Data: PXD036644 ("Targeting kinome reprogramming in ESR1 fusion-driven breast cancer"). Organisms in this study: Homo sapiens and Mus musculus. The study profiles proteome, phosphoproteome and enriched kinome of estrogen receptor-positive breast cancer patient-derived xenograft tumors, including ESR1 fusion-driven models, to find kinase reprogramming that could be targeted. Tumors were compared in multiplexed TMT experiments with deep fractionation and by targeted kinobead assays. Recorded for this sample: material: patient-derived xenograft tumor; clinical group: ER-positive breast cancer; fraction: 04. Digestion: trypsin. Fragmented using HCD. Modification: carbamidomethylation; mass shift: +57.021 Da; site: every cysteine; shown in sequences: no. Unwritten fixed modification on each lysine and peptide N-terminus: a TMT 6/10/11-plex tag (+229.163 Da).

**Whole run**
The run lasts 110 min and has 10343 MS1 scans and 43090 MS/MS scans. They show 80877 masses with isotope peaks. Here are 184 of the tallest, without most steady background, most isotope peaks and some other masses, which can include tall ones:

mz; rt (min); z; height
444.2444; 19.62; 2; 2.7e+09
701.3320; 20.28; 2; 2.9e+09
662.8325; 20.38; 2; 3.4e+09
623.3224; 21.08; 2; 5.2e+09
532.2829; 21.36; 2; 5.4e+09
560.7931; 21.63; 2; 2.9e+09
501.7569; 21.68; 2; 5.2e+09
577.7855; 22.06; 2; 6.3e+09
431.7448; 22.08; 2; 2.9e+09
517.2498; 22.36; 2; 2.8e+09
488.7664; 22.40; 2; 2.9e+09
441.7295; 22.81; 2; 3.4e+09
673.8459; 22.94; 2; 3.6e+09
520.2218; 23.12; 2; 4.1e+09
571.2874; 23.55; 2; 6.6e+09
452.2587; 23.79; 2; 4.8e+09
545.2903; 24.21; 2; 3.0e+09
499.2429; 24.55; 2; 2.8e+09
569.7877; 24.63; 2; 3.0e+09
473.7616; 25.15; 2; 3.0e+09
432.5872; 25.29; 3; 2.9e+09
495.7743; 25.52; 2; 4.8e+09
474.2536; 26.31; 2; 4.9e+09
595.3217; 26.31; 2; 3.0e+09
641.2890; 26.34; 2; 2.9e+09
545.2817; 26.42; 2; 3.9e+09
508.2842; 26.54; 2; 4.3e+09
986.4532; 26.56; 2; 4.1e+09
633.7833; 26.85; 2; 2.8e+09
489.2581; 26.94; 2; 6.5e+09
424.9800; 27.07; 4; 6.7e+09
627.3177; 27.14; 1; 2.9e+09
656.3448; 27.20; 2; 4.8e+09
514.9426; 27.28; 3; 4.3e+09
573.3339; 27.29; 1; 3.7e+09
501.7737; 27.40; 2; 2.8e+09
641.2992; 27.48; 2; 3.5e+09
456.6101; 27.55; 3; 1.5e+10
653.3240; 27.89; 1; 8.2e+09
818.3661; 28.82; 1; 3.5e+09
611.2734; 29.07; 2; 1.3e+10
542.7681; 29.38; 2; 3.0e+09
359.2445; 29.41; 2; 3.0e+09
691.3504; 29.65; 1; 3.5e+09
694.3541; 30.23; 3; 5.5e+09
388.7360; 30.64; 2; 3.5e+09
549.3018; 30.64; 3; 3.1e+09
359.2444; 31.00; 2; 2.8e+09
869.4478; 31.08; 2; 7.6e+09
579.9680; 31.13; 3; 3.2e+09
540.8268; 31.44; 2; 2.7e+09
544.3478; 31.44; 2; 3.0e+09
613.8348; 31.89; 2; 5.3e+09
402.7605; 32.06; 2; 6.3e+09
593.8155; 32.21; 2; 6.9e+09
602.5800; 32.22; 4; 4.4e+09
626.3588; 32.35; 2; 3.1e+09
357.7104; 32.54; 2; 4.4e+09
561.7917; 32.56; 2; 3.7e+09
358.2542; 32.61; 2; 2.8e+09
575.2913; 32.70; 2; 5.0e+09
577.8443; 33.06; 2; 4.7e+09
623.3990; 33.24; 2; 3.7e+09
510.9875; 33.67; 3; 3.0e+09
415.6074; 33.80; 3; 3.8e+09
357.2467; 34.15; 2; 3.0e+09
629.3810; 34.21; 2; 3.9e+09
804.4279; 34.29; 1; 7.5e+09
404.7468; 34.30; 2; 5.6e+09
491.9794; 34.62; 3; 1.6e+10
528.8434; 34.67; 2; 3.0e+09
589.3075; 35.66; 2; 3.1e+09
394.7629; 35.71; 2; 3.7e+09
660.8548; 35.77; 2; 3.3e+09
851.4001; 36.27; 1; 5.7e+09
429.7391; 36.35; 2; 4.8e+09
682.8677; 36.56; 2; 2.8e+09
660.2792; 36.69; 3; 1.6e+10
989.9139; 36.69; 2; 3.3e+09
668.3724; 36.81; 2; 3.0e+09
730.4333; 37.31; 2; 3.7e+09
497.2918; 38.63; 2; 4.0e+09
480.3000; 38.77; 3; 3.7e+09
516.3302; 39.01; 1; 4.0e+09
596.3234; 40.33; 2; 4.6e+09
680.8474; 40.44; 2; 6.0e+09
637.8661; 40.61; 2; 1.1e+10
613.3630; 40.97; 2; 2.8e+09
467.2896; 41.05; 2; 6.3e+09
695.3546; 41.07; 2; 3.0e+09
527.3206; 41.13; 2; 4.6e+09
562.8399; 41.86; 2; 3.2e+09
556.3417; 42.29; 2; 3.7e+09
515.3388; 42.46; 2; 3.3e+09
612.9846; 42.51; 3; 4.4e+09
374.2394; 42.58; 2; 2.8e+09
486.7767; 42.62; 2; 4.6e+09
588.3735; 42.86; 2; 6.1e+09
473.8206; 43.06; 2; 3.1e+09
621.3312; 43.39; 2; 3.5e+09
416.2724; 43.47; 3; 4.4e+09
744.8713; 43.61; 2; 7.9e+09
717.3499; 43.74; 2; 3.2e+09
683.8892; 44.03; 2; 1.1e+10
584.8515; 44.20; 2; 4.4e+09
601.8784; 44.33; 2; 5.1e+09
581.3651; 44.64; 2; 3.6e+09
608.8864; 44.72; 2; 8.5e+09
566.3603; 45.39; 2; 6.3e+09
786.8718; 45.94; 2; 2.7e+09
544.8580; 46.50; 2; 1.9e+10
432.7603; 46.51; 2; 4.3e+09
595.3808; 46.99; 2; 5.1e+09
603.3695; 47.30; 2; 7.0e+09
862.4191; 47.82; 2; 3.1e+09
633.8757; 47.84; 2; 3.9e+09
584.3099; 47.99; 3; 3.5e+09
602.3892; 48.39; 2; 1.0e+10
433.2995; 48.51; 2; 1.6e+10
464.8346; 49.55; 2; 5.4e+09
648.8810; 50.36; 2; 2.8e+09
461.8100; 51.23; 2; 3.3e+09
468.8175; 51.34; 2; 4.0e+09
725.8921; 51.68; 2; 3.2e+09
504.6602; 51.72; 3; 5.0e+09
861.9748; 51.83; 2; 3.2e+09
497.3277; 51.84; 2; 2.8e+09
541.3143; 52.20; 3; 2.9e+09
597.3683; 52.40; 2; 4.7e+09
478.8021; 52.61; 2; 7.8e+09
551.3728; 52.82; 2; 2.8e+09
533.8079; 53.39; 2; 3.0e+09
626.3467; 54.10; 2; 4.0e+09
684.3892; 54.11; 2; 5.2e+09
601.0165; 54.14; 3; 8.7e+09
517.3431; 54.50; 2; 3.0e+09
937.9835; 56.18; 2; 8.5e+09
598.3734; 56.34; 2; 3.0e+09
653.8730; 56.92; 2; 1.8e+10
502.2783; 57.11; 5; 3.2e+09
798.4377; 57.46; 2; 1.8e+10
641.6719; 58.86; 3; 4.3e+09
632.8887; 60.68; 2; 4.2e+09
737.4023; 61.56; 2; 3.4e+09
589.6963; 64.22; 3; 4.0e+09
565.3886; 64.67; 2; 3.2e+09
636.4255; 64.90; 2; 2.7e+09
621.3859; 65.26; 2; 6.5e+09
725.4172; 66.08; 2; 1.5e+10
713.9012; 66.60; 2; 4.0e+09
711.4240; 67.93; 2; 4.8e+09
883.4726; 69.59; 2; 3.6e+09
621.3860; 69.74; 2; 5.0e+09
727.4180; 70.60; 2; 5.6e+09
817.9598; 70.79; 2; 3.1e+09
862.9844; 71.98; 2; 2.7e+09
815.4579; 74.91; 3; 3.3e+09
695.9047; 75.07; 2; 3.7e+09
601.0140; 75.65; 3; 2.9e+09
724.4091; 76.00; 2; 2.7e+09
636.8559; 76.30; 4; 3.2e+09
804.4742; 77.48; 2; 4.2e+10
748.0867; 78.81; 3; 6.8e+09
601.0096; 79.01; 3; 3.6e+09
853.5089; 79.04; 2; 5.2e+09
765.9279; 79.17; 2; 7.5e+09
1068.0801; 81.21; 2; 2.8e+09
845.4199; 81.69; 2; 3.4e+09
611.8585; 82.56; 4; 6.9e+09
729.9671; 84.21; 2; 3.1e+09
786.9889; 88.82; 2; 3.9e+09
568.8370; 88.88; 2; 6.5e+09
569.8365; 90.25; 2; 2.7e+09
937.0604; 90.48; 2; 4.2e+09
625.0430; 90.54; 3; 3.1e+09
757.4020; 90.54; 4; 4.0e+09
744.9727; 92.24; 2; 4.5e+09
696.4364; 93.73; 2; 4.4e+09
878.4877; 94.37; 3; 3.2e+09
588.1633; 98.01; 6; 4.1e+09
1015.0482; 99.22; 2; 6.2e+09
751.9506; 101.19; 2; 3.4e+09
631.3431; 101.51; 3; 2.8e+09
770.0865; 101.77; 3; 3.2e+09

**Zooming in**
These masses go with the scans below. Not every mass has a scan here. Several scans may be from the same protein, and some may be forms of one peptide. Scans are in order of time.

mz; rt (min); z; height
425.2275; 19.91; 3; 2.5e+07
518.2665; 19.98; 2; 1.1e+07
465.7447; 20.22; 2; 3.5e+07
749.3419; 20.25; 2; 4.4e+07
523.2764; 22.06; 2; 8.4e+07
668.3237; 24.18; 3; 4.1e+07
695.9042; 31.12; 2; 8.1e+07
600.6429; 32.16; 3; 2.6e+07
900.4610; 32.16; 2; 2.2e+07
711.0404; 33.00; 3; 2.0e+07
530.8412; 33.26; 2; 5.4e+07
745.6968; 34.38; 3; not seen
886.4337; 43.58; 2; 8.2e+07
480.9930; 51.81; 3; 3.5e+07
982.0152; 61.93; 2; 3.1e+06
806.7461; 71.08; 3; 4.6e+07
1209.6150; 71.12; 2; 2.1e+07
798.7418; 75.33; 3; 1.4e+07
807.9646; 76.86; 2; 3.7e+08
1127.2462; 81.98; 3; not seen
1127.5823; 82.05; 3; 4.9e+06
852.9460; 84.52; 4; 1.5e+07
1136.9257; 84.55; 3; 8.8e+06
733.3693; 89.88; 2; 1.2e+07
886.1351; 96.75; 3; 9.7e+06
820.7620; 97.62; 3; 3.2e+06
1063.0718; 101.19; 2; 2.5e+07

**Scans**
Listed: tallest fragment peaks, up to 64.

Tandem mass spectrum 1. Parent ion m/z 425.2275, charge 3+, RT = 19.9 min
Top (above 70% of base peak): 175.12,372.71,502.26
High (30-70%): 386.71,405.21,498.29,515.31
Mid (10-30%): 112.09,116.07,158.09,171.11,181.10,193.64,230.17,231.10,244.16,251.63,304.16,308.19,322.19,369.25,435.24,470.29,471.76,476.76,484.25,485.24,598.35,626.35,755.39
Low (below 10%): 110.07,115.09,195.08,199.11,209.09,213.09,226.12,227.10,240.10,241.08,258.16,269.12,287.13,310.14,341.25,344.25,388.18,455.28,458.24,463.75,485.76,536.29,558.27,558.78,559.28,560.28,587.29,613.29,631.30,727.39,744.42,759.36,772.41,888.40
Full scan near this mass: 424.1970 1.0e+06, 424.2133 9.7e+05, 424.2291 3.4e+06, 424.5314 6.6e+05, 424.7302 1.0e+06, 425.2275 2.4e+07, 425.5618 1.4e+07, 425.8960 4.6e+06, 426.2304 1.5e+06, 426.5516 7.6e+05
Peptide matches:
1) REQEPTER (0.99)
Protein: Death-inducer obliterator 1 (DIDO1, Q9BTC0, Homo sapiens)
Annotated peaks: 175.12: y1 | 304.16: y2 | 405.21: y3 | 502.26: y4 | 251.63: y4++ | 631.30: y5 | 759.36: y6 | 888.40: y7 | 193.64: b1++ | 515.31: b2 | 258.16: b2++ | 322.19: b3++ | 772.41: b4 | 386.71: b4++ | 435.24: b5++ | 485.76: b6++ | 158.09: y1-NH3 | 287.13: y2-NH3 | 388.18: y3-NH3 | 484.25: y4-H2O | 485.24: y4-NH3 | 613.29: y5-H2O | 498.29: b2-NH3 | 626.35: b3-NH3 | 755.39: b4-NH3 | 476.76: b6-H2O++ | 744.42: a4 | 171.11: int(PT-CO) | 181.10: int(PT-H2O) | 199.11: int(PT) | 209.09: int(EP-H2O) | 213.09: int(TE-H2O) | 227.10: int(EP) | 231.10: int(TE) | 112.09: imm(R-NH3) | 230.17: cleaved tag

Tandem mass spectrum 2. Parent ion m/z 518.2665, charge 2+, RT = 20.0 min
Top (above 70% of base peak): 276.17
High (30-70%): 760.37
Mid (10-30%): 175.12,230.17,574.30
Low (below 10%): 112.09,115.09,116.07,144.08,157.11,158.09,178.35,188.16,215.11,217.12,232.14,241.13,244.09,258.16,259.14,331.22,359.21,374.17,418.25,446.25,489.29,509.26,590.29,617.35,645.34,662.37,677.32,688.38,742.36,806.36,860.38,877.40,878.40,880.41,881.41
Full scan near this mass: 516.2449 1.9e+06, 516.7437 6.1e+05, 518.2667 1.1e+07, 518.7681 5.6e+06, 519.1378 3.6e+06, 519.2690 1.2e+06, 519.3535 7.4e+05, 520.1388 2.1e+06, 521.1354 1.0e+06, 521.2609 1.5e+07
Peptide matches:
1) ESAGADTR (0.98)
Protein: NADH dehydrogenase [ubiquinone] iron-sulfur protein 3, mitochondrial (NDUFS3, O75489, Homo sapiens)
Annotated peaks: 175.12: y1 | 276.17: y2 | 590.29: y6 | 677.32: y7 | 359.21: b1 | 446.25: b2 | 574.30: b4 | 645.34: b5 | 760.37: b6 | 157.11: y1-H2O | 158.09: y1-NH3 | 258.16: y2-H2O | 259.14: y2-NH3 | 374.17: y3-NH3 | 742.36: b6-H2O | 331.22: a1 | 418.25: a2 | 489.29: a3 | 617.35: a5 | 509.26: precursor-H2O++ | 244.09: int(GAD) | 112.09: imm(R-NH3) | 230.17: cleaved tag

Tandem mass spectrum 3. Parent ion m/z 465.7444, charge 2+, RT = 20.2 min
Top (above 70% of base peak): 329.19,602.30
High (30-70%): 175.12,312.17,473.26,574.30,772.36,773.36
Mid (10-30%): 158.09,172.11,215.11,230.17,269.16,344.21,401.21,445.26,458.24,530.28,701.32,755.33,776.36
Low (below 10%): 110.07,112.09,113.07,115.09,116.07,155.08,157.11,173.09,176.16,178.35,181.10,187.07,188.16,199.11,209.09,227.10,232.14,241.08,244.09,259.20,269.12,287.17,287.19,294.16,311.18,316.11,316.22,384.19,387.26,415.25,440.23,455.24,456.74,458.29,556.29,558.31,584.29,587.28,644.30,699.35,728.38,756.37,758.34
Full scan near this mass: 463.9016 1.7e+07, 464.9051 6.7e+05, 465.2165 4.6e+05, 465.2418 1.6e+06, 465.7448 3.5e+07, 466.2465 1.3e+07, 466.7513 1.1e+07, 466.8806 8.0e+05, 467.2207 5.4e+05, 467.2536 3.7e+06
Peptide matches:
1) GGEEPGR (0.95)
Protein: Anion exchange protein 2 (SLC4A2, P04920, Homo sapiens)
Annotated peaks: 175.12: y1 | 232.14: y2 | 329.19: y3 | 458.24: y4 | 587.28: y5 | 644.30: y6 | 287.19: b1 | 344.21: b2 | 473.26: b3 | 602.30: b4 | 699.35: b5 | 756.37: b6 | 157.11: y1-H2O | 158.09: y1-NH3 | 215.11: y2-NH3 | 311.18: y3-H2O | 312.17: y3-NH3 | 440.23: y4-H2O | 455.24: b3-H2O | 584.29: b4-H2O | 259.20: a1 | 316.22: a2 | 445.26: a3 | 574.30: a4 | 728.38: a6 | 456.74: precursor-H2O++ | 155.08: int(PG) | 187.07: int(GE) | 199.11: int(EP-CO) | 209.09: int(EP-H2O) | 227.10: int(EP) | 316.11: int(GEE) | 112.09: imm(R-NH3) | 230.17: cleaved tag

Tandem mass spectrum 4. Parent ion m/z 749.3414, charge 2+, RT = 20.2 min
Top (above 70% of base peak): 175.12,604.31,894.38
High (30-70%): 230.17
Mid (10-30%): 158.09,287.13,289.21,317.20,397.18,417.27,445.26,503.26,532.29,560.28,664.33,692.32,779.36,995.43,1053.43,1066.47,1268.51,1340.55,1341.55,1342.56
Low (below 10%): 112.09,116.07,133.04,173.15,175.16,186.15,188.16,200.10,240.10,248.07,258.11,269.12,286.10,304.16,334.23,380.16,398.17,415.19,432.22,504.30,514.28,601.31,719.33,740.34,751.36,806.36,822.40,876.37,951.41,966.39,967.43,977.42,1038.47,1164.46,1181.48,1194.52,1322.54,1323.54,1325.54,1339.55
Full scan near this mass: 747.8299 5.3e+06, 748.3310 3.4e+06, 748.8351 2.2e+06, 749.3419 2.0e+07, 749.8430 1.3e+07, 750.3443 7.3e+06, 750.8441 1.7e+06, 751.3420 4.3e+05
Peptide matches:
1) SQSCSDTAQER (0.99)
Protein: E3 ubiquitin-protein ligase RNF169 (RNF169, Q8NCN4, Homo sapiens)
Annotated peaks: 175.12: y1 | 304.16: y2 | 432.22: y3 | 503.26: y4 | 604.31: y5 | 719.33: y6 | 806.36: y7 | 966.39: y8 | 1053.43: y9 | 1181.48: y10 | 317.20: b1 | 445.26: b2 | 532.29: b3 | 692.32: b4 | 779.36: b5 | 894.38: b6 | 995.43: b7 | 1066.47: b8 | 1194.52: b9 | 158.09: y1-NH3 | 287.13: y2-NH3 | 415.19: y3-NH3 | 1164.46: y10-NH3 | 514.28: b3-H2O | 876.37: b6-H2O | 977.42: b7-H2O | 289.21: a1 | 417.27: a2 | 504.30: a3 | 664.33: a4 | 751.36: a5 | 967.43: a7 | 1038.47: a8 | 740.34: precursor-H2O++ | 200.10: int(AQ) | 240.10: int(QE-H2O) | 248.07: int(SC) | 258.11: int(QE) | 112.09: imm(R-NH3) | 133.04: imm(C(cam)) | 230.17: cleaved tag

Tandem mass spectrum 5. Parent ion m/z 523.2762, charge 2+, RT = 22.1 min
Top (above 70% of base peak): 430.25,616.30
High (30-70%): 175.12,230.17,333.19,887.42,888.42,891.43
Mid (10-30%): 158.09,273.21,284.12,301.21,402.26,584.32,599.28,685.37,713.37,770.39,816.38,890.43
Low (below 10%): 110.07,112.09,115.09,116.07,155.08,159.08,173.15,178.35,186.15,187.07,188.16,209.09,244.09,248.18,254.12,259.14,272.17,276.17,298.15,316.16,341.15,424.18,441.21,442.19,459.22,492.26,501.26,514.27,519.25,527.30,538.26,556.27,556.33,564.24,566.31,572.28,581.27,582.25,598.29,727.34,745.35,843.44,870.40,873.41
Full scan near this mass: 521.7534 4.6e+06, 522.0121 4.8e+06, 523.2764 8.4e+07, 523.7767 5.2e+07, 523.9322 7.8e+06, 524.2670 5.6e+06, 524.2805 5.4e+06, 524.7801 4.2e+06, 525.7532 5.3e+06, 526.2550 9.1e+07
Peptide matches:
1) AEPGEGTR (0.99)
Protein: Death-inducer obliterator 1 (DIDO1, Q9BTC0, Homo sapiens)
Annotated peaks: 175.12: y1 | 276.17: y2 | 333.19: y3 | 519.25: y5 | 616.30: y6 | 745.35: y7 | 301.21: b1 | 430.25: b2 | 527.30: b3 | 584.32: b4 | 713.37: b5 | 770.39: b6 | 158.09: y1-NH3 | 259.14: y2-NH3 | 316.16: y3-NH3 | 598.29: y6-H2O | 599.28: y6-NH3 | 727.34: y7-H2O | 566.31: b4-H2O | 273.21: a1 | 402.26: a2 | 556.33: a4 | 685.37: a5 | 514.27: precursor-H2O++ | 155.08: int(PG) | 159.08: int(GT) | 187.07: int(GE) | 244.09: int(GEG) | 284.12: int(EPG) | 341.15: int(PGEG) | 442.19: int(PGEGT) | 112.09: imm(R-NH3) | 230.17: cleaved tag

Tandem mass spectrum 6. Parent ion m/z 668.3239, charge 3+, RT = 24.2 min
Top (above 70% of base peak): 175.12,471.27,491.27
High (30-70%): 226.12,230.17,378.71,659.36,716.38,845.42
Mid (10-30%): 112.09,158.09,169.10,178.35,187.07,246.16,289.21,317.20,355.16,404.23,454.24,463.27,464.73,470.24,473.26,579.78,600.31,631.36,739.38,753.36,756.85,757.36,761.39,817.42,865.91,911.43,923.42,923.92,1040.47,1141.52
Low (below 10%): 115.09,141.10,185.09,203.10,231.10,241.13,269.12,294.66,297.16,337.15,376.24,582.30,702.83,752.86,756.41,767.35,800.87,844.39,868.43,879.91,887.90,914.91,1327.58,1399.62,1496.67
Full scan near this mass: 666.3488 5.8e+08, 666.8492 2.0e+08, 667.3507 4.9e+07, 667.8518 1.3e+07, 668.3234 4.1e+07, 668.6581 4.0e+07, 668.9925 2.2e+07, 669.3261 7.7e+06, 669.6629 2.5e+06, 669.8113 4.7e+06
Peptide matches:
1) SSSPAGETEGDREPQAR (0.99)
Protein: Death-inducer obliterator 1 (DIDO1, Q9BTC0, Homo sapiens)
Annotated peaks: 175.12: y1 | 246.16: y2 | 471.27: y4 | 600.31: y5 | 756.41: y6 | 378.71: y6++ | 464.73: y8++ | 579.78: y10++ | 756.85: y14++ | 317.20: b1 | 404.23: b2 | 491.27: b3 | 659.36: b5 | 716.38: b6 | 845.42: b7 | 158.09: y1-NH3 | 454.24: y4-NH3 | 582.30: y5-H2O | 739.38: y6-NH3 | 911.43: y8-NH3 | 1040.47: y9-NH3 | 1141.52: y10-NH3 | 1327.58: y12-NH3 | 473.26: b3-H2O | 289.21: a1 | 376.24: a2 | 463.27: a3 | 631.36: a5 | 817.42: a7 | 141.10: int(PA-CO) | 169.10: int(PA) | 185.09: int(SP) | 187.07: int(GE) | 203.10: int(ET-CO) | 226.12: int(PQ) | 231.10: int(ET) | 297.16: int(PQA) | 337.15: int(EPQ-H2O) | 355.16: int(EPQ) | 112.09: imm(R-NH3) | 230.17: cleaved tag | 757.36: y14++ isotope

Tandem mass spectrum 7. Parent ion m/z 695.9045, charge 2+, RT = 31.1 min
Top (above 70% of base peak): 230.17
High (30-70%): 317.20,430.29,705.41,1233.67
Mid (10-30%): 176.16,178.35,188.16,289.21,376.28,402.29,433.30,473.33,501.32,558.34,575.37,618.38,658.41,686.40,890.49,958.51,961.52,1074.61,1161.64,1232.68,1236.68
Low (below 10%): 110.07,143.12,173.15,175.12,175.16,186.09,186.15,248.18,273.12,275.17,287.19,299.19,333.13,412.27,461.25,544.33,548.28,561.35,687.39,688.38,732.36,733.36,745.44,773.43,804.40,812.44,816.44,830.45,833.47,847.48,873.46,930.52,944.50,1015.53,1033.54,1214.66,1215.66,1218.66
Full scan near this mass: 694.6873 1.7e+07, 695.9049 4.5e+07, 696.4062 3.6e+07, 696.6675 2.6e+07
Peptide matches:
1) SLAGQSGQGK (0.99)
Protein: Anion exchange protein 2 (SLC4A2, P04920, Homo sapiens)
Annotated peaks: 376.28: y1 | 433.30: y2 | 561.35: y3 | 618.38: y4 | 705.41: y5 | 833.47: y6 | 890.49: y7 | 961.52: y8 | 1074.61: y9 | 317.20: b1 | 430.29: b2 | 501.32: b3 | 558.34: b4 | 686.40: b5 | 773.43: b6 | 830.45: b7 | 958.51: b8 | 1015.53: b9 | 544.33: y3-NH3 | 688.38: y5-NH3 | 816.44: y6-NH3 | 873.46: y7-NH3 | 944.50: y8-NH3 | 412.27: b2-H2O | 812.44: b7-H2O | 289.21: a1 | 402.29: a2 | 473.33: a3 | 658.41: a5 | 745.44: a6 | 930.52: a8 | 687.39: precursor-NH3++ | 186.09: int(GQ) | 273.12: int(GQS) | 230.17: cleaved tag

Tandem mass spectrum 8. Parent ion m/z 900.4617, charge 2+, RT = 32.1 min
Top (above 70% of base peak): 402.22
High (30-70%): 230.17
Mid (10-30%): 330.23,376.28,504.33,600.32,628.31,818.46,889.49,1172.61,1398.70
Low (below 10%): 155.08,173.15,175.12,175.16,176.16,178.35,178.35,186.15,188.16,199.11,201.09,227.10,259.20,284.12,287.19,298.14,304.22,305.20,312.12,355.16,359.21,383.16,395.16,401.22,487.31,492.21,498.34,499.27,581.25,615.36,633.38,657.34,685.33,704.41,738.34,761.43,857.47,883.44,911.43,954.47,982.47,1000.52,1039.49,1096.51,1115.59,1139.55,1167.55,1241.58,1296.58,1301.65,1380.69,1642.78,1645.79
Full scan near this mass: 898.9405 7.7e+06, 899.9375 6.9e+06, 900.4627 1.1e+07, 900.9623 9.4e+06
Peptide matches:
1) GDPEGPEAGGAEQK (0.99)
Protein: Iroquois-class homeodomain protein IRX-5 (IRX5, P78411, Homo sapiens)
Annotated peaks: 376.28: y1 | 504.33: y2 | 633.38: y3 | 704.41: y4 | 761.43: y5 | 818.46: y6 | 889.49: y7 | 1115.59: y9 | 1172.61: y10 | 1301.65: y11 | 1398.70: y12 | 287.19: b1 | 402.22: b2 | 499.27: b3 | 628.31: b4 | 685.33: b5 | 911.43: b7 | 982.47: b8 | 1039.49: b9 | 1096.51: b10 | 1167.55: b11 | 1296.58: b12 | 487.31: y2-NH3 | 615.36: y3-H2O | 1000.52: y8-H2O | 1380.69: y12-H2O | 259.20: a1 | 600.32: a4 | 657.34: a5 | 883.44: a7 | 954.47: a8 | 1139.55: a11 | 155.08: int(GP) | 199.11: int(PE-CO) | 201.09: int(EA) | 227.10: int(PE) | 284.12: int(PEG) | 298.14: int(PEA) | 355.16: int(GPEA) | 581.25: int(PEGPEA) | 230.17: cleaved tag

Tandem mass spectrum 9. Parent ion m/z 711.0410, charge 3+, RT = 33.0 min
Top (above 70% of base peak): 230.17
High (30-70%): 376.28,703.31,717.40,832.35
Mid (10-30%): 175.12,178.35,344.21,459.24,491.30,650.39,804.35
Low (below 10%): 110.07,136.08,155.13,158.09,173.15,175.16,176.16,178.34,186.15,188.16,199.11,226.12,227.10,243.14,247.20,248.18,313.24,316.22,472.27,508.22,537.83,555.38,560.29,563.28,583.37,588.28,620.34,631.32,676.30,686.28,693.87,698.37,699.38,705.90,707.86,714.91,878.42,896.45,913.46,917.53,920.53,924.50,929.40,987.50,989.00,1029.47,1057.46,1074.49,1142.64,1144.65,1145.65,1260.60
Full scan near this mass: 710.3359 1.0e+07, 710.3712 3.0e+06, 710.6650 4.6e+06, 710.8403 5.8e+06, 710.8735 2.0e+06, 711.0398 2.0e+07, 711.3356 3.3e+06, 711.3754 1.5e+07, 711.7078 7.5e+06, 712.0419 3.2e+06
Peptide matches:
1) NDEDEPQKPEDK (0.99)
Protein: Iroquois-class homeodomain protein IRX-5 (IRX5, P78411, Homo sapiens)
Annotated peaks: 376.28: y1 | 491.30: y2 | 620.34: y3 | 717.40: y4 | 537.83: y5++ | 650.39: y7++ | 714.91: y8++ | 344.21: b1 | 459.24: b2 | 588.28: b3 | 703.31: b4 | 832.35: b5 | 929.40: b6 | 1057.46: b7 | 707.86: b8++ | 878.42: b11++ | 699.38: y4-H2O | 705.90: y8-H2O++ | 686.28: b4-NH3 | 316.22: a1 | 560.29: a3 | 804.35: a5 | 1029.47: a7 | 199.11: int(EP-CO) | 226.12: int(PQ) | 227.10: int(EP) | 583.37: int(PQK) | 924.50: int(PQKPED) | 230.17: cleaved tag

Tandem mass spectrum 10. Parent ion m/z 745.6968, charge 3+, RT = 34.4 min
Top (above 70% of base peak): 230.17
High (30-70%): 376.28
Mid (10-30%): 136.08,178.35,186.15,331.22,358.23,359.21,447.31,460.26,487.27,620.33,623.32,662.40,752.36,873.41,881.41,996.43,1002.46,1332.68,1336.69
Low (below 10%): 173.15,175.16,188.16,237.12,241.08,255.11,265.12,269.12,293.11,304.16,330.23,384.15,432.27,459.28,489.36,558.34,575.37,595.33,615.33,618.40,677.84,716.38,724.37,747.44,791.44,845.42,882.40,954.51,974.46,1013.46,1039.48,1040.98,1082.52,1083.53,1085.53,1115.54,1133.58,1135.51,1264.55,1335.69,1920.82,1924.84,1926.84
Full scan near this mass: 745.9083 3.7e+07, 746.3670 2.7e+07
Peptide matches:
1) ETYEEDREYESQAK (0.99)
Protein: Heterogeneous nuclear ribonucleoprotein L-like (HNRNPLL, Q8WVV9, Homo sapiens)
Annotated peaks: 376.28: y1 | 447.31: y2 | 575.37: y3 | 662.40: y4 | 791.44: y5 | 954.51: y6 | 620.33: y8++ | 677.84: y9++ | 359.21: b1 | 460.26: b2 | 623.32: b3 | 752.36: b4 | 881.41: b5 | 996.43: b6 | 558.34: y3-NH3 | 1135.51: b7-NH3 | 1264.55: b8-NH3 | 331.22: a1 | 432.27: a2 | 595.33: a3 | 724.37: a4 | 237.12: int(TY-CO) | 265.12: int(TY) | 293.11: int(YE) | 136.08: imm(Y) | 230.17: cleaved tag

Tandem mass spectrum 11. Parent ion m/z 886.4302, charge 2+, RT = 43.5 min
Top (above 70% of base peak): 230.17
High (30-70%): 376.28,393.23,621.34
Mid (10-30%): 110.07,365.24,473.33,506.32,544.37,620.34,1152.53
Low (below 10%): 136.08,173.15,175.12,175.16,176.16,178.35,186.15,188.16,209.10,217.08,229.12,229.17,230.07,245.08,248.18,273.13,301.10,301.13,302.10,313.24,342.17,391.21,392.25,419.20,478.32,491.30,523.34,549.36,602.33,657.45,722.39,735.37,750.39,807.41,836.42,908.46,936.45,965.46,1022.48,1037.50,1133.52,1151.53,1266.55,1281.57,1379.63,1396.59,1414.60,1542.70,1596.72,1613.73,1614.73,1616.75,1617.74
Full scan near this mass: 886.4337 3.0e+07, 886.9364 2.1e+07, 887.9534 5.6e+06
Peptide matches:
1) YLDEGETDEDK (0.99)
Protein: N(6)-adenosine-methyltransferase non-catalytic subunit METTL14 (METTL14, Q9HCE5, Homo sapiens)
Annotated peaks: 376.28: y1 | 491.30: y2 | 620.34: y3 | 735.37: y4 | 836.42: y5 | 965.46: y6 | 1022.48: y7 | 1151.53: y8 | 1266.55: y9 | 1379.63: y10 | 393.23: b1 | 506.32: b2 | 621.34: b3 | 750.39: b4 | 807.41: b5 | 936.45: b6 | 1037.50: b7 | 1152.53: b8 | 1281.57: b9 | 1396.59: b10 | 602.33: y3-H2O | 1133.52: y8-H2O | 365.24: a1 | 478.32: a2 | 722.39: a4 | 908.46: a6 | 217.08: int(TD) | 229.12: int(LD) | 245.08: int(DE) | 302.10: int(DEG) | 136.08: imm(Y) | 230.17: cleaved tag

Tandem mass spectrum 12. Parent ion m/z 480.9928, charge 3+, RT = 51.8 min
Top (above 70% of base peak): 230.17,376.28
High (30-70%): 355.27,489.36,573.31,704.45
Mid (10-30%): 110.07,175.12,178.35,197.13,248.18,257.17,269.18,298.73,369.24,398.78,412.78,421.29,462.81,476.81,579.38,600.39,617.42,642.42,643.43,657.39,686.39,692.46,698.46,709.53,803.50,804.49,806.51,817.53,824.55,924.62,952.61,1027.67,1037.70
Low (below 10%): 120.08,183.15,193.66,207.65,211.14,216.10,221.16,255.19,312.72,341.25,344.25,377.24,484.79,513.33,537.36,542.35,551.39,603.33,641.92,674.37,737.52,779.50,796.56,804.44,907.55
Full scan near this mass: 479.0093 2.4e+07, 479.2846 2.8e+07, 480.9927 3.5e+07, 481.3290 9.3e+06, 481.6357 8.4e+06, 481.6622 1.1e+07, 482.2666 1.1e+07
Peptide matches:
1) R(+28.03)PLLSQLK (0.90)
Protein: Death-inducer obliterator 1 (DIDO1, Q9BTC0, Homo sapiens)
Annotated peaks: 376.28: y1 | 489.36: y2 | 617.42: y3 | 704.45: y4 | 817.53: y5 | 1027.67: y7 | 207.65: b1++ | 312.72: b3++ | 737.52: b4 | 824.55: b5 | 412.78: b5++ | 952.61: b6 | 476.81: b6++ | 600.39: y3-NH3 | 709.53: a4 | 796.56: a5 | 924.62: a6 | 230.17: cleaved tag

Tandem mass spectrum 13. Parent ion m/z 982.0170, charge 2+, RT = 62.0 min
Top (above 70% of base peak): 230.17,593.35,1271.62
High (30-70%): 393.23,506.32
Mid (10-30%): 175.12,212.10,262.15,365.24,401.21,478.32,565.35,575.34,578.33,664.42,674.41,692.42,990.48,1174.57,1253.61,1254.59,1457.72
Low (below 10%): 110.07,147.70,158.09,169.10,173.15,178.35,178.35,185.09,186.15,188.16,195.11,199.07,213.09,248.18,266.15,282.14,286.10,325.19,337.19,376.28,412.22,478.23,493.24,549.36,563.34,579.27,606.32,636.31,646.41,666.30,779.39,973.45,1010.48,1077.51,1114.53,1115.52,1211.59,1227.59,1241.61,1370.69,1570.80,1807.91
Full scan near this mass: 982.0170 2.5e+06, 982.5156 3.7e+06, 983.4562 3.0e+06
Peptide matches:
1) YLSVPPSPNISTSESR (0.99)
Protein: Death-inducer obliterator 1 (DIDO1, Q9BTC0, Homo sapiens)
Annotated peaks: 175.12: y1 | 262.15: y2 | 478.23: y4 | 579.27: y5 | 666.30: y6 | 779.39: y7 | 990.48: y9 | 1077.51: y10 | 1174.57: y11 | 1271.62: y12 | 636.31: y12++ | 1370.69: y13 | 1457.72: y14 | 1570.80: y15 | 393.23: b1 | 506.32: b2 | 593.35: b3 | 692.42: b4 | 158.09: y1-NH3 | 973.45: y9-NH3 | 1253.61: y12-H2O | 1254.59: y12-NH3 | 575.34: b3-H2O | 674.41: b4-H2O | 365.24: a1 | 478.32: a2 | 565.35: a3 | 664.42: a4 | 185.09: int(PS) | 195.11: int(PP) | 212.10: int(PN) | 282.14: int(PPS) | 325.19: int(PNI) | 412.22: int(SPNI) | 493.24: int(PPSPN) | 606.32: int(PPSPNI) | 230.17: cleaved tag

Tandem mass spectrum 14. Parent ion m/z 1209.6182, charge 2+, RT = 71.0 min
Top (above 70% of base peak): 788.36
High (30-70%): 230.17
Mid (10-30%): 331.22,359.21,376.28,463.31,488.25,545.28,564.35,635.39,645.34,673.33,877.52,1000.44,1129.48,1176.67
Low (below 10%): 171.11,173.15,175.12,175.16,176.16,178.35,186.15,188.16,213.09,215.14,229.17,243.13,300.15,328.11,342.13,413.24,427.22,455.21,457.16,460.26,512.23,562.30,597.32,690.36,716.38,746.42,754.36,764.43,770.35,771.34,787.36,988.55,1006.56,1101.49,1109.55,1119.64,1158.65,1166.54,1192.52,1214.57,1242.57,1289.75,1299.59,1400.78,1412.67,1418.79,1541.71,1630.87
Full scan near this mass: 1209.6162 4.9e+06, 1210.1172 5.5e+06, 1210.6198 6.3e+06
Peptide matches:
1) EEGQDPDEIGIELEATSK (0.99)
Protein: Scaffold attachment factor B2 (SAFB2, Q14151, Homo sapiens)
Annotated peaks: 376.28: y1 | 463.31: y2 | 564.35: y3 | 635.39: y4 | 764.43: y5 | 877.52: y6 | 1006.56: y7 | 1119.64: y8 | 1176.67: y9 | 1289.75: y10 | 1418.79: y11 | 1630.87: y13 | 359.21: b1 | 488.25: b2 | 545.28: b3 | 673.33: b4 | 788.36: b5 | 1000.44: b7 | 1129.48: b8 | 1242.57: b9 | 1299.59: b10 | 1412.67: b11 | 1541.71: b12 | 746.42: y5-H2O | 988.55: y7-H2O | 1158.65: y9-H2O | 1400.78: y11-H2O | 770.35: b5-H2O | 771.34: b5-NH3 | 331.22: a1 | 460.26: a2 | 645.34: a4 | 1101.49: a8 | 1214.57: a9 | 171.11: int(IG) | 213.09: int(DP) | 215.14: int(EI-CO) | 243.13: int(EI) | 300.15: int(EIG) | 328.11: int(DPD) | 342.13: int(PDE) | 413.24: int(EIGI) | 455.21: int(PDEI) | 457.16: int(DPDE) | 512.23: int(PDEIG) | 230.17: cleaved tag

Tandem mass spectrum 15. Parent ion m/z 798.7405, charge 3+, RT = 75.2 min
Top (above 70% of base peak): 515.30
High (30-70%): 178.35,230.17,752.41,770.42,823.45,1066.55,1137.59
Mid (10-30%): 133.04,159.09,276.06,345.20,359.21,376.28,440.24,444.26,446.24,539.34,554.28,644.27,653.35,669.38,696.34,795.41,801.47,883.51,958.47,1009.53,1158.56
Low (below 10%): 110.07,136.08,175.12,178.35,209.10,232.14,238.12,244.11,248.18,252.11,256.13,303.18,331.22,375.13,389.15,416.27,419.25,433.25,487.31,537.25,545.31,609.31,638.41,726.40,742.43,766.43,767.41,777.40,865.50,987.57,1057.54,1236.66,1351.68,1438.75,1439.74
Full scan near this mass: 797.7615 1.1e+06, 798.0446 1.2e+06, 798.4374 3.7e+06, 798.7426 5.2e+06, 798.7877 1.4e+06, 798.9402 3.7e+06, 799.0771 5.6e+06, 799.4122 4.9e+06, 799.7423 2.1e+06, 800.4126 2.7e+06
Peptide matches:
1) DVAPGTLCDVAGWGIVNHAGR (0.99)
Protein: Complement factor D (CFD, P00746, Homo sapiens)
Annotated peaks: 175.12: y1 | 232.14: y2 | 303.18: y3 | 440.24: y4 | 554.28: y5 | 653.35: y6 | 766.43: y7 | 823.45: y8 | 1009.53: y9 | 1066.55: y10 | 1137.59: y11 | 1236.66: y12 | 1351.68: y13 | 345.20: b1 | 444.26: b2 | 515.30: b3 | 669.38: b5 | 770.42: b6 | 883.51: b7 | 1158.56: b9 | 537.25: y5-NH3 | 752.41: b6-H2O | 865.50: b7-H2O | 416.27: a2 | 487.31: a3 | 742.43: a6 | 209.10: int(HA) | 238.12: int(PGT-H2O) | 244.11: int(GW) | 252.11: int(NH) | 256.13: int(PGT) | 276.06: int(CD) | 375.13: int(CDV) | 389.15: int(LCD) | 644.27: int(PGTLCD) | 110.07: imm(H) | 133.04: imm(C(cam)) | 159.09: imm(W) | 230.17: cleaved tag
Probably mixed in: ESYSVYVYK (2+), giving 376.28: y1 | 446.24: b2 | 539.34: y2 | 609.31: b3 | 638.41: y3 | 696.34: b4 | 795.41: b5 | 801.47: y4 | 958.47: b6 | 987.57: y6 | 1057.54: b7

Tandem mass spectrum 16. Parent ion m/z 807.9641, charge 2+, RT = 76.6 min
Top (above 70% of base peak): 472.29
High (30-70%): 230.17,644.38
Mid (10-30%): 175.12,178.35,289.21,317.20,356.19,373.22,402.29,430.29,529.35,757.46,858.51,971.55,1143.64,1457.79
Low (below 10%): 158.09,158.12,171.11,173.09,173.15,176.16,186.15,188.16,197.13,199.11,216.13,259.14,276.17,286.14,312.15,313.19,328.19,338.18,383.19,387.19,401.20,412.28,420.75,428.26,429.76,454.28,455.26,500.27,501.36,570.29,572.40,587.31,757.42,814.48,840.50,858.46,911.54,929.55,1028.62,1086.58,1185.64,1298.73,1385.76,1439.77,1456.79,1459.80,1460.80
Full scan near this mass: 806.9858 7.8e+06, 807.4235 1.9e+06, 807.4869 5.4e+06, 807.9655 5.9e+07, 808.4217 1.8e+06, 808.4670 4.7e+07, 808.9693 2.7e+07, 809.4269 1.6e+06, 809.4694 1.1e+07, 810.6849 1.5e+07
Peptide matches:
1) SLVDLTAVDVPTR (0.99)
Protein: NADH dehydrogenase [ubiquinone] iron-sulfur protein 3, mitochondrial (NDUFS3, O75489, Homo sapiens)
Annotated peaks: 175.12: y1 | 276.17: y2 | 373.22: y3 | 472.29: y4 | 587.31: y5 | 757.42: y7 | 858.46: y8 | 971.55: y9 | 1086.58: y10 | 1185.64: y11 | 1298.73: y12 | 317.20: b1 | 430.29: b2 | 529.35: b3 | 644.38: b4 | 757.46: b5 | 858.51: b6 | 929.55: b7 | 1028.62: b8 | 1143.64: b9 | 158.09: y1-NH3 | 259.14: y2-NH3 | 356.19: y3-NH3 | 454.28: y4-H2O | 455.26: y4-NH3 | 570.29: y5-NH3 | 412.28: b2-H2O | 840.50: b6-H2O | 911.54: b7-H2O | 289.21: a1 | 402.29: a2 | 501.36: a3 | 171.11: int(AV) | 173.09: int(TA) | 197.13: int(VP) | 199.11: int(PT) | 286.14: int(AVD) | 312.15: int(DVP) | 328.19: int(LVD) | 387.19: int(TAVD) | 401.20: int(DLTA) | 230.17: cleaved tag

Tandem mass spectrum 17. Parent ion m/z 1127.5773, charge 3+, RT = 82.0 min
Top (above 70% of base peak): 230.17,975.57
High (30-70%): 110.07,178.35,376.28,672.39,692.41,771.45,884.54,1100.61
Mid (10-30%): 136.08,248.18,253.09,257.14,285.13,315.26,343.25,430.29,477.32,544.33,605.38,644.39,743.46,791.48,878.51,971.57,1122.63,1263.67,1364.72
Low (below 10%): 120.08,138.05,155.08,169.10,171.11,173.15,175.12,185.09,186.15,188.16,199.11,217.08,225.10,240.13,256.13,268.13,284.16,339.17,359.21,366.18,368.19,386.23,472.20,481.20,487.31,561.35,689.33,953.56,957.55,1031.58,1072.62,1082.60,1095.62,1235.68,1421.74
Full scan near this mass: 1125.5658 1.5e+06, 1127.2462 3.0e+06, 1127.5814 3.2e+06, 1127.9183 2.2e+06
Peptide matches:
1) LSGGQVLSEYTGPTSADLDHFPSVSQTK via the M+1 peak (0.90)
Protein: E3 ubiquitin-protein ligase RNF169 (RNF169, Q8NCN4, Homo sapiens)
Annotated peaks: 376.28: y1 | 477.32: y2 | 605.38: y3 | 692.41: y4 | 791.48: y5 | 878.51: y6 | 975.57: y7 | 1122.63: y8 | 343.25: b1 | 430.29: b2 | 487.31: b3 | 544.33: b4 | 672.39: b5 | 771.45: b6 | 884.54: b7 | 971.57: b8 | 1100.61: b9 | 1263.67: b10 | 1364.72: b11 | 1421.74: b12 | 957.55: y7-H2O | 953.56: b8-H2O | 1082.60: b9-H2O | 315.26: a1 | 644.39: a5 | 743.46: a6 | 1072.62: a9 | 1235.68: a10 | 155.08: int(GP) | 171.11: int(PT-CO) | 185.09: int(PS) | 199.11: int(PT) | 217.08: int(SE) | 225.10: int(DH-CO) | 253.09: int(DH) | 256.13: int(TGP) | 257.14: int(HF-CO) | 284.16: int(PSV) | 285.13: int(HF) | 366.18: int(LDH) | 472.20: int(PTSAD) | 481.20: int(DLDH) | 110.07: imm(H) | 120.08: imm(F) | 136.08: imm(Y) | 230.17: cleaved tag

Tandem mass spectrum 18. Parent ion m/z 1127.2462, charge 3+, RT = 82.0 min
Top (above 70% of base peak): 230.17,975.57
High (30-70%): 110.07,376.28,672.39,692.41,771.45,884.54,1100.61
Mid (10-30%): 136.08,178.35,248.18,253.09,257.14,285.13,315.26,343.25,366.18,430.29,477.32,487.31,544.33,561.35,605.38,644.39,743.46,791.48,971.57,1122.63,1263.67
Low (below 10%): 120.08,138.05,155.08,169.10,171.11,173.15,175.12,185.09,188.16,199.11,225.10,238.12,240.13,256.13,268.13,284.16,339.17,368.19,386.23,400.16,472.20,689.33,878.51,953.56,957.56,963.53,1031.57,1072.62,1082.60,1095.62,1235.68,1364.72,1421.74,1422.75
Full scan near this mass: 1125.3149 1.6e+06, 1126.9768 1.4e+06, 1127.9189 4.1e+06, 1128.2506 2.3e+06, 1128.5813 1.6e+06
Peptide matches:
1) LSGGQVLSEYTGPTSADLDHFPSVSQTK (0.99)
Protein: E3 ubiquitin-protein ligase RNF169 (RNF169, Q8NCN4, Homo sapiens)
Annotated peaks: 376.28: y1 | 477.32: y2 | 605.38: y3 | 692.41: y4 | 791.48: y5 | 878.51: y6 | 975.57: y7 | 1122.63: y8 | 343.25: b1 | 430.29: b2 | 487.31: b3 | 544.33: b4 | 672.39: b5 | 771.45: b6 | 884.54: b7 | 971.57: b8 | 1100.61: b9 | 1263.67: b10 | 1364.72: b11 | 1421.74: b12 | 957.56: y7-H2O | 953.56: b8-H2O | 1082.60: b9-H2O | 315.26: a1 | 644.39: a5 | 743.46: a6 | 1072.62: a9 | 1235.68: a10 | 155.08: int(GP) | 171.11: int(PT-CO) | 185.09: int(PS) | 199.11: int(PT) | 225.10: int(DH-CO) | 238.12: int(TGP-H2O) | 253.09: int(DH) | 256.13: int(TGP) | 257.14: int(HF-CO) | 284.16: int(PSV) | 285.13: int(HF) | 366.18: int(LDH) | 400.16: int(DHF) | 472.20: int(PTSAD) | 110.07: imm(H) | 120.08: imm(F) | 136.08: imm(Y) | 230.17: cleaved tag | 1422.75: b12 isotope

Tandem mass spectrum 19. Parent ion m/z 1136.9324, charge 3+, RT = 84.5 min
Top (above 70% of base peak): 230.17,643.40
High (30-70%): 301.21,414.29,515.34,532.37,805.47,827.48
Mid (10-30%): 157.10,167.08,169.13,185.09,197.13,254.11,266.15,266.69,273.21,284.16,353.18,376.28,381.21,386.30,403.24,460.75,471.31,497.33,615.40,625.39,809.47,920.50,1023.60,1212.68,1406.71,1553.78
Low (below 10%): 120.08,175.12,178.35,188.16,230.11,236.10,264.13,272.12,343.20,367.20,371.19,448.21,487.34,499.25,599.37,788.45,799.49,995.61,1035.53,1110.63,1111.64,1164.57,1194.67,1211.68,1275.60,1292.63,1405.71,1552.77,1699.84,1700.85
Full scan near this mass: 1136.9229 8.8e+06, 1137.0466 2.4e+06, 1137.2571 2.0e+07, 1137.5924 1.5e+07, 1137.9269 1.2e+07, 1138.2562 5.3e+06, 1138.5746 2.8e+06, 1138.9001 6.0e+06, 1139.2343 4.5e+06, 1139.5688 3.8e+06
Peptide matches:
1) ALTQPSPVSTPSSVQFFLQEDDSADRK (0.90)
Protein: Anion exchange protein 2 (SLC4A2, P04920, Homo sapiens)
Annotated peaks: 376.28: y1 | 532.37: y2 | 266.69: y2++ | 805.47: y5 | 403.24: y5++ | 920.50: y6 | 460.75: y6++ | 1035.53: y7 | 1164.57: y8 | 1292.63: y9 | 1405.71: y10 | 1552.77: y11 | 1699.84: y12 | 301.21: b1 | 414.29: b2 | 515.34: b3 | 643.40: b4 | 827.48: b6 | 1023.60: b8 | 1110.63: b9 | 1211.68: b10 | 788.45: y5-NH3 | 1275.60: y9-NH3 | 497.33: b3-H2O | 625.39: b4-H2O | 809.47: b6-H2O | 273.21: a1 | 386.30: a2 | 487.34: a3 | 615.40: a4 | 799.49: a6 | 995.61: a8 | 157.10: int(PS-CO) | 167.08: int(PS-H2O) | 169.13: int(PV-CO) | 185.09: int(PS) | 197.13: int(PV) | 230.11: int(TQ) | 254.11: int(PSS-H2O) | 266.15: int(SPV-H2O) | 272.12: int(PSS) | 284.16: int(SPV) | 343.20: int(LTQ) | 353.18: int(LQE-H2O) | 371.19: int(LQE) | 381.21: int(PSPV) | 499.25: int(PSSVQ) | 120.08: imm(F) | 230.17: cleaved tag | 1111.64: b9 isotope | 1212.68: b10 isotope | 1406.71: y10 isotope | 1553.78: y11 isotope | 1700.85: y12 isotope

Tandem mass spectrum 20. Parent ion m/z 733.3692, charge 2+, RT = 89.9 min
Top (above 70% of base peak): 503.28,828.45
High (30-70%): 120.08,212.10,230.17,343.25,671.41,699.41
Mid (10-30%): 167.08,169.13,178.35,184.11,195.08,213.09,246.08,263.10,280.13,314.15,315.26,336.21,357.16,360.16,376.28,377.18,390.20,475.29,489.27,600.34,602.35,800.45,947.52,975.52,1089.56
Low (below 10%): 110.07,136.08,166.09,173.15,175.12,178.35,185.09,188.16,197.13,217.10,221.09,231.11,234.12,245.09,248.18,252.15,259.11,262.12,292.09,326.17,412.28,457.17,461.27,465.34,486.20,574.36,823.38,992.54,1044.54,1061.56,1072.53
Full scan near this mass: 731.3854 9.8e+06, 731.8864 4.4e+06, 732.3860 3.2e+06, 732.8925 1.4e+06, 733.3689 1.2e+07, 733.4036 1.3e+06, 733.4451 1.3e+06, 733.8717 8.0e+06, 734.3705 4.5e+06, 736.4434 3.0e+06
Peptide matches:
1) ICPVEFNPNF (0.99)
Protein: Multifunctional methyltransferase subunit TRM112-like protein (TRMT112, Q9UI30, Homo sapiens)
Annotated peaks: 166.09: y1 | 280.13: y2 | 377.18: y3 | 343.25: b1 | 503.28: b2 | 600.34: b3 | 699.41: b4 | 828.45: b5 | 975.52: b6 | 1089.56: b7 | 262.12: y2-H2O | 263.10: y2-NH3 | 360.16: y3-NH3 | 1072.53: b7-NH3 | 315.26: a1 | 475.29: a2 | 671.41: a4 | 800.45: a5 | 947.52: a6 | 1061.56: a7 | 169.13: int(PV-CO) | 184.11: int(NP-CO) | 197.13: int(PV) | 212.10: int(NP) | 326.17: int(PVE) | 357.16: int(CPV) | 486.20: int(CPVE) | 120.08: imm(F) | 230.17: cleaved tag

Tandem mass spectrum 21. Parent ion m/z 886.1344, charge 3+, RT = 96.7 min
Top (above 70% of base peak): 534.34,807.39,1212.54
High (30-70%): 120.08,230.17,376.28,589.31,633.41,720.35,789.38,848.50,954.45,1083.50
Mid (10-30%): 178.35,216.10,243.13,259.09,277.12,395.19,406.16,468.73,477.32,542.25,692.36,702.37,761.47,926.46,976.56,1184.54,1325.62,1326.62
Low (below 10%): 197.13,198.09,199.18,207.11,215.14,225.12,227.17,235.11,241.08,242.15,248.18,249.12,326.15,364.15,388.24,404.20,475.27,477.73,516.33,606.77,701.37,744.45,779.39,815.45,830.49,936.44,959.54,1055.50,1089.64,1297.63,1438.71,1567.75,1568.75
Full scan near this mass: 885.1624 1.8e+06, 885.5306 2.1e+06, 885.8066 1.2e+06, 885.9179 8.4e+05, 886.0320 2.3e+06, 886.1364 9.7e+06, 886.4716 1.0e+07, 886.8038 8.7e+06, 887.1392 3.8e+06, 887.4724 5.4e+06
Peptide matches:
1) GTSNMSFEELLELQSQVGTK (0.99)
Protein: Ribosomal RNA processing protein 36 homolog (RRP36, Q96EU6, Homo sapiens)
Annotated peaks: 376.28: y1 | 477.32: y2 | 534.34: y3 | 633.41: y4 | 761.47: y5 | 848.50: y6 | 976.56: y7 | 1089.64: y8 | 388.24: b2 | 475.27: b3 | 589.31: b4 | 720.35: b5 | 807.39: b6 | 954.45: b7 | 1083.50: b8 | 1212.54: b9 | 1325.62: b10 | 1438.71: b11 | 1567.75: b12 | 516.33: y3-H2O | 744.45: y5-NH3 | 830.49: y6-H2O | 959.54: y7-NH3 | 789.38: b6-H2O | 936.44: b7-H2O | 692.36: a5 | 779.39: a6 | 926.46: a7 | 1055.50: a8 | 1184.54: a9 | 1297.63: a10 | 198.09: int(QS-H2O) | 199.18: int(LL-CO) | 207.11: int(SF-CO) | 215.14: int(EL-CO) | 216.10: int(QS) | 225.12: int(EL-H2O) | 227.17: int(LL) | 235.11: int(SF) | 241.08: int(EE-H2O) | 242.15: int(LQ) | 243.13: int(EL) | 249.12: int(FE-CO) | 259.09: int(EE) | 277.12: int(FE) | 364.15: int(SFE) | 406.16: int(FEE) | 120.08: imm(F) | 230.17: cleaved tag | 1326.62: b10 isotope | 1568.75: b12 isotope

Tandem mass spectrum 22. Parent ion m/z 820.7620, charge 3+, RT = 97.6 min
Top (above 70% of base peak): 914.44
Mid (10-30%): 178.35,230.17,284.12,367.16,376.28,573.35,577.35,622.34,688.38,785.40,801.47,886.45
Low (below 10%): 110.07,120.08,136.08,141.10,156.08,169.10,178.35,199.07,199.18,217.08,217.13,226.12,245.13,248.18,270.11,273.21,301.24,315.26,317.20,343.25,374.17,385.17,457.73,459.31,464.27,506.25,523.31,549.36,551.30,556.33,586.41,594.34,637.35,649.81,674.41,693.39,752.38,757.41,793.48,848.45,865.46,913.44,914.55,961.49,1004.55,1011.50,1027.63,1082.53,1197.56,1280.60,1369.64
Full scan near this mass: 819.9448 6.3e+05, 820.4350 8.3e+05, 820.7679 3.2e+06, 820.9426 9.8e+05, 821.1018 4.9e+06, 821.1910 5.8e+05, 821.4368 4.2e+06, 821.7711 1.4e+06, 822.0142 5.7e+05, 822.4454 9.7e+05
Peptide matches: unassigned

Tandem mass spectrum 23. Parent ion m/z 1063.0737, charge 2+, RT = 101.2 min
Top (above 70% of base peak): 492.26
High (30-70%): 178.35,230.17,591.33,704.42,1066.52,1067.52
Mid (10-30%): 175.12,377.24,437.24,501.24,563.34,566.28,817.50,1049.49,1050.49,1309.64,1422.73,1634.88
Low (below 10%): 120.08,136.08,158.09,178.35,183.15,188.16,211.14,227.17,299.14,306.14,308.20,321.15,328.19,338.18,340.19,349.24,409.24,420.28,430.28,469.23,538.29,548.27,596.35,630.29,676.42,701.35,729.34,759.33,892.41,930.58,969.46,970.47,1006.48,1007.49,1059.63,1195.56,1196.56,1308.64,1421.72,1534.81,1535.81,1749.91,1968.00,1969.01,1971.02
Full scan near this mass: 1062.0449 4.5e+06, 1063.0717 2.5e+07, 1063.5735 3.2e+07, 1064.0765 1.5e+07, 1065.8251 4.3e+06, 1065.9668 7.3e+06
Peptide matches:
1) FDVILLEPPLEEYYR (0.99)
Protein: N(6)-adenosine-methyltransferase non-catalytic subunit METTL14 (METTL14, Q9HCE5, Homo sapiens)
Annotated peaks: 175.12: y1 | 338.18: y2 | 501.24: y3 | 630.29: y4 | 759.33: y5 | 969.46: y7 | 1066.52: y8 | 1195.56: y9 | 1308.64: y10 | 1421.72: y11 | 1534.81: y12 | 377.24: b1 | 492.26: b2 | 591.33: b3 | 704.42: b4 | 817.50: b5 | 930.58: b6 | 1059.63: b7 | 158.09: y1-NH3 | 321.15: y2-NH3 | 1049.49: y8-NH3 | 349.24: a1 | 563.34: a3 | 676.42: a4 | 183.15: int(PL-CO) | 211.14: int(PL) | 227.17: int(IL) | 308.20: int(PPL) | 328.19: int(DVI) | 340.19: int(LEP) | 437.24: int(LEPP) | 469.23: int(PLEE) | 566.28: int(PPLEE) | 729.34: int(PPLEEY) | 120.08: imm(F) | 136.08: imm(Y) | 230.17: cleaved tag | 970.47: y7 isotope | 1050.49: y8-NH3 isotope | 1067.52: y8 isotope | 1196.56: y9 isotope | 1422.73: y11 isotope

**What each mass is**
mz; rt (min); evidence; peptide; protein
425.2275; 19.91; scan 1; REQEPTER; DIDO1
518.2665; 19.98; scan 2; ESAGADTR; NDUFS3
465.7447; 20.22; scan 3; GGEEPGR; SLC4A2
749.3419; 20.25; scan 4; SQSCSDTAQER; RNF169
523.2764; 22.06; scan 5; AEPGEGTR; DIDO1
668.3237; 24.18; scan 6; SSSPAGETEGDREPQAR; DIDO1
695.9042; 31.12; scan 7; SLAGQSGQGK; SLC4A2
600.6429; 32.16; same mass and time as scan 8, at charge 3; GDPEGPEAGGAEQK; IRX5
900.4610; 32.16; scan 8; GDPEGPEAGGAEQK; IRX5
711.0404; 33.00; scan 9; NDEDEPQKPEDK; IRX5
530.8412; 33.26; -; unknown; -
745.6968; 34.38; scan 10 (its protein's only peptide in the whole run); ETYEEDREYESQAK; HNRNPLL (rests on one peptide)
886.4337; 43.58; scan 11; YLDEGETDEDK; METTL14
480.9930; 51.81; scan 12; R(+28.03)PLLSQLK; DIDO1
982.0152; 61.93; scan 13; YLSVPPSPNISTSESR; DIDO1
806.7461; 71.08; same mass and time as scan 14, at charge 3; EEGQDPDEIGIELEATSK; SAFB2
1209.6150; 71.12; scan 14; EEGQDPDEIGIELEATSK; SAFB2
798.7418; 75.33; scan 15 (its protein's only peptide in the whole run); DVAPGTLCDVAGWGIVNHAGR; CFD (rests on one peptide)
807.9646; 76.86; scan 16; SLVDLTAVDVPTR; NDUFS3
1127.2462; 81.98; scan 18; LSGGQVLSEYTGPTSADLDHFPSVSQTK; RNF169
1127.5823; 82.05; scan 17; LSGGQVLSEYTGPTSADLDHFPSVSQTK via the M+1 peak; RNF169
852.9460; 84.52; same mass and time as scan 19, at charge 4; ALTQPSPVSTPSSVQFFLQEDDSADRK; SLC4A2
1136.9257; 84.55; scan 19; ALTQPSPVSTPSSVQFFLQEDDSADRK; SLC4A2
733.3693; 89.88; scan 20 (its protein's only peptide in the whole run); ICPVEFNPNF; TRMT112 (rests on one peptide)
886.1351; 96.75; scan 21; GTSNMSFEELLELQSQVGTK; RRP36
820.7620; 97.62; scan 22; unknown; -
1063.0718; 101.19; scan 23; FDVILLEPPLEEYYR; METTL14

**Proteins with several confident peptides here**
- Scans 1, 5, 6, 12 and 13: 5 peptides of Death-inducer obliterator 1 (DIDO1, Q9BTC0, Homo sapiens). These scans cover residues 172-179, 1024-1039, 1636-1643, 1712-1728 and 1894-1901 of its 2240 residues.
- Scans 2 and 16: 2 peptides of NADH dehydrogenase [ubiquinone] iron-sulfur protein 3, mitochondrial (NDUFS3, O75489, Homo sapiens). These scans cover residues 37-44 and 110-122 of its 264 residues.
- Scans 3, 7 and 19: 3 peptides of Anion exchange protein 2 (SLC4A2, P04920, Homo sapiens). These scans cover residues 58-64, 139-165 and 884-893 of its 1241 residues.
- Scans 4, 17 and 18: 2 peptides of E3 ubiquitin-protein ligase RNF169 (RNF169, Q8NCN4, Homo sapiens). These scans cover residues 290-300 and 484-511 of its 708 residues.
- Scans 8 and 9: 2 peptides of Iroquois-class homeodomain protein IRX-5 (IRX5, P78411, Homo sapiens). These scans cover residues 199-224 of its 483 residues.
- Scans 11 and 23: 2 peptides of N(6)-adenosine-methyltransferase non-catalytic subunit METTL14 (METTL14, Q9HCE5, Homo sapiens). These scans cover residues 66-76 and 186-200 of its 456 residues.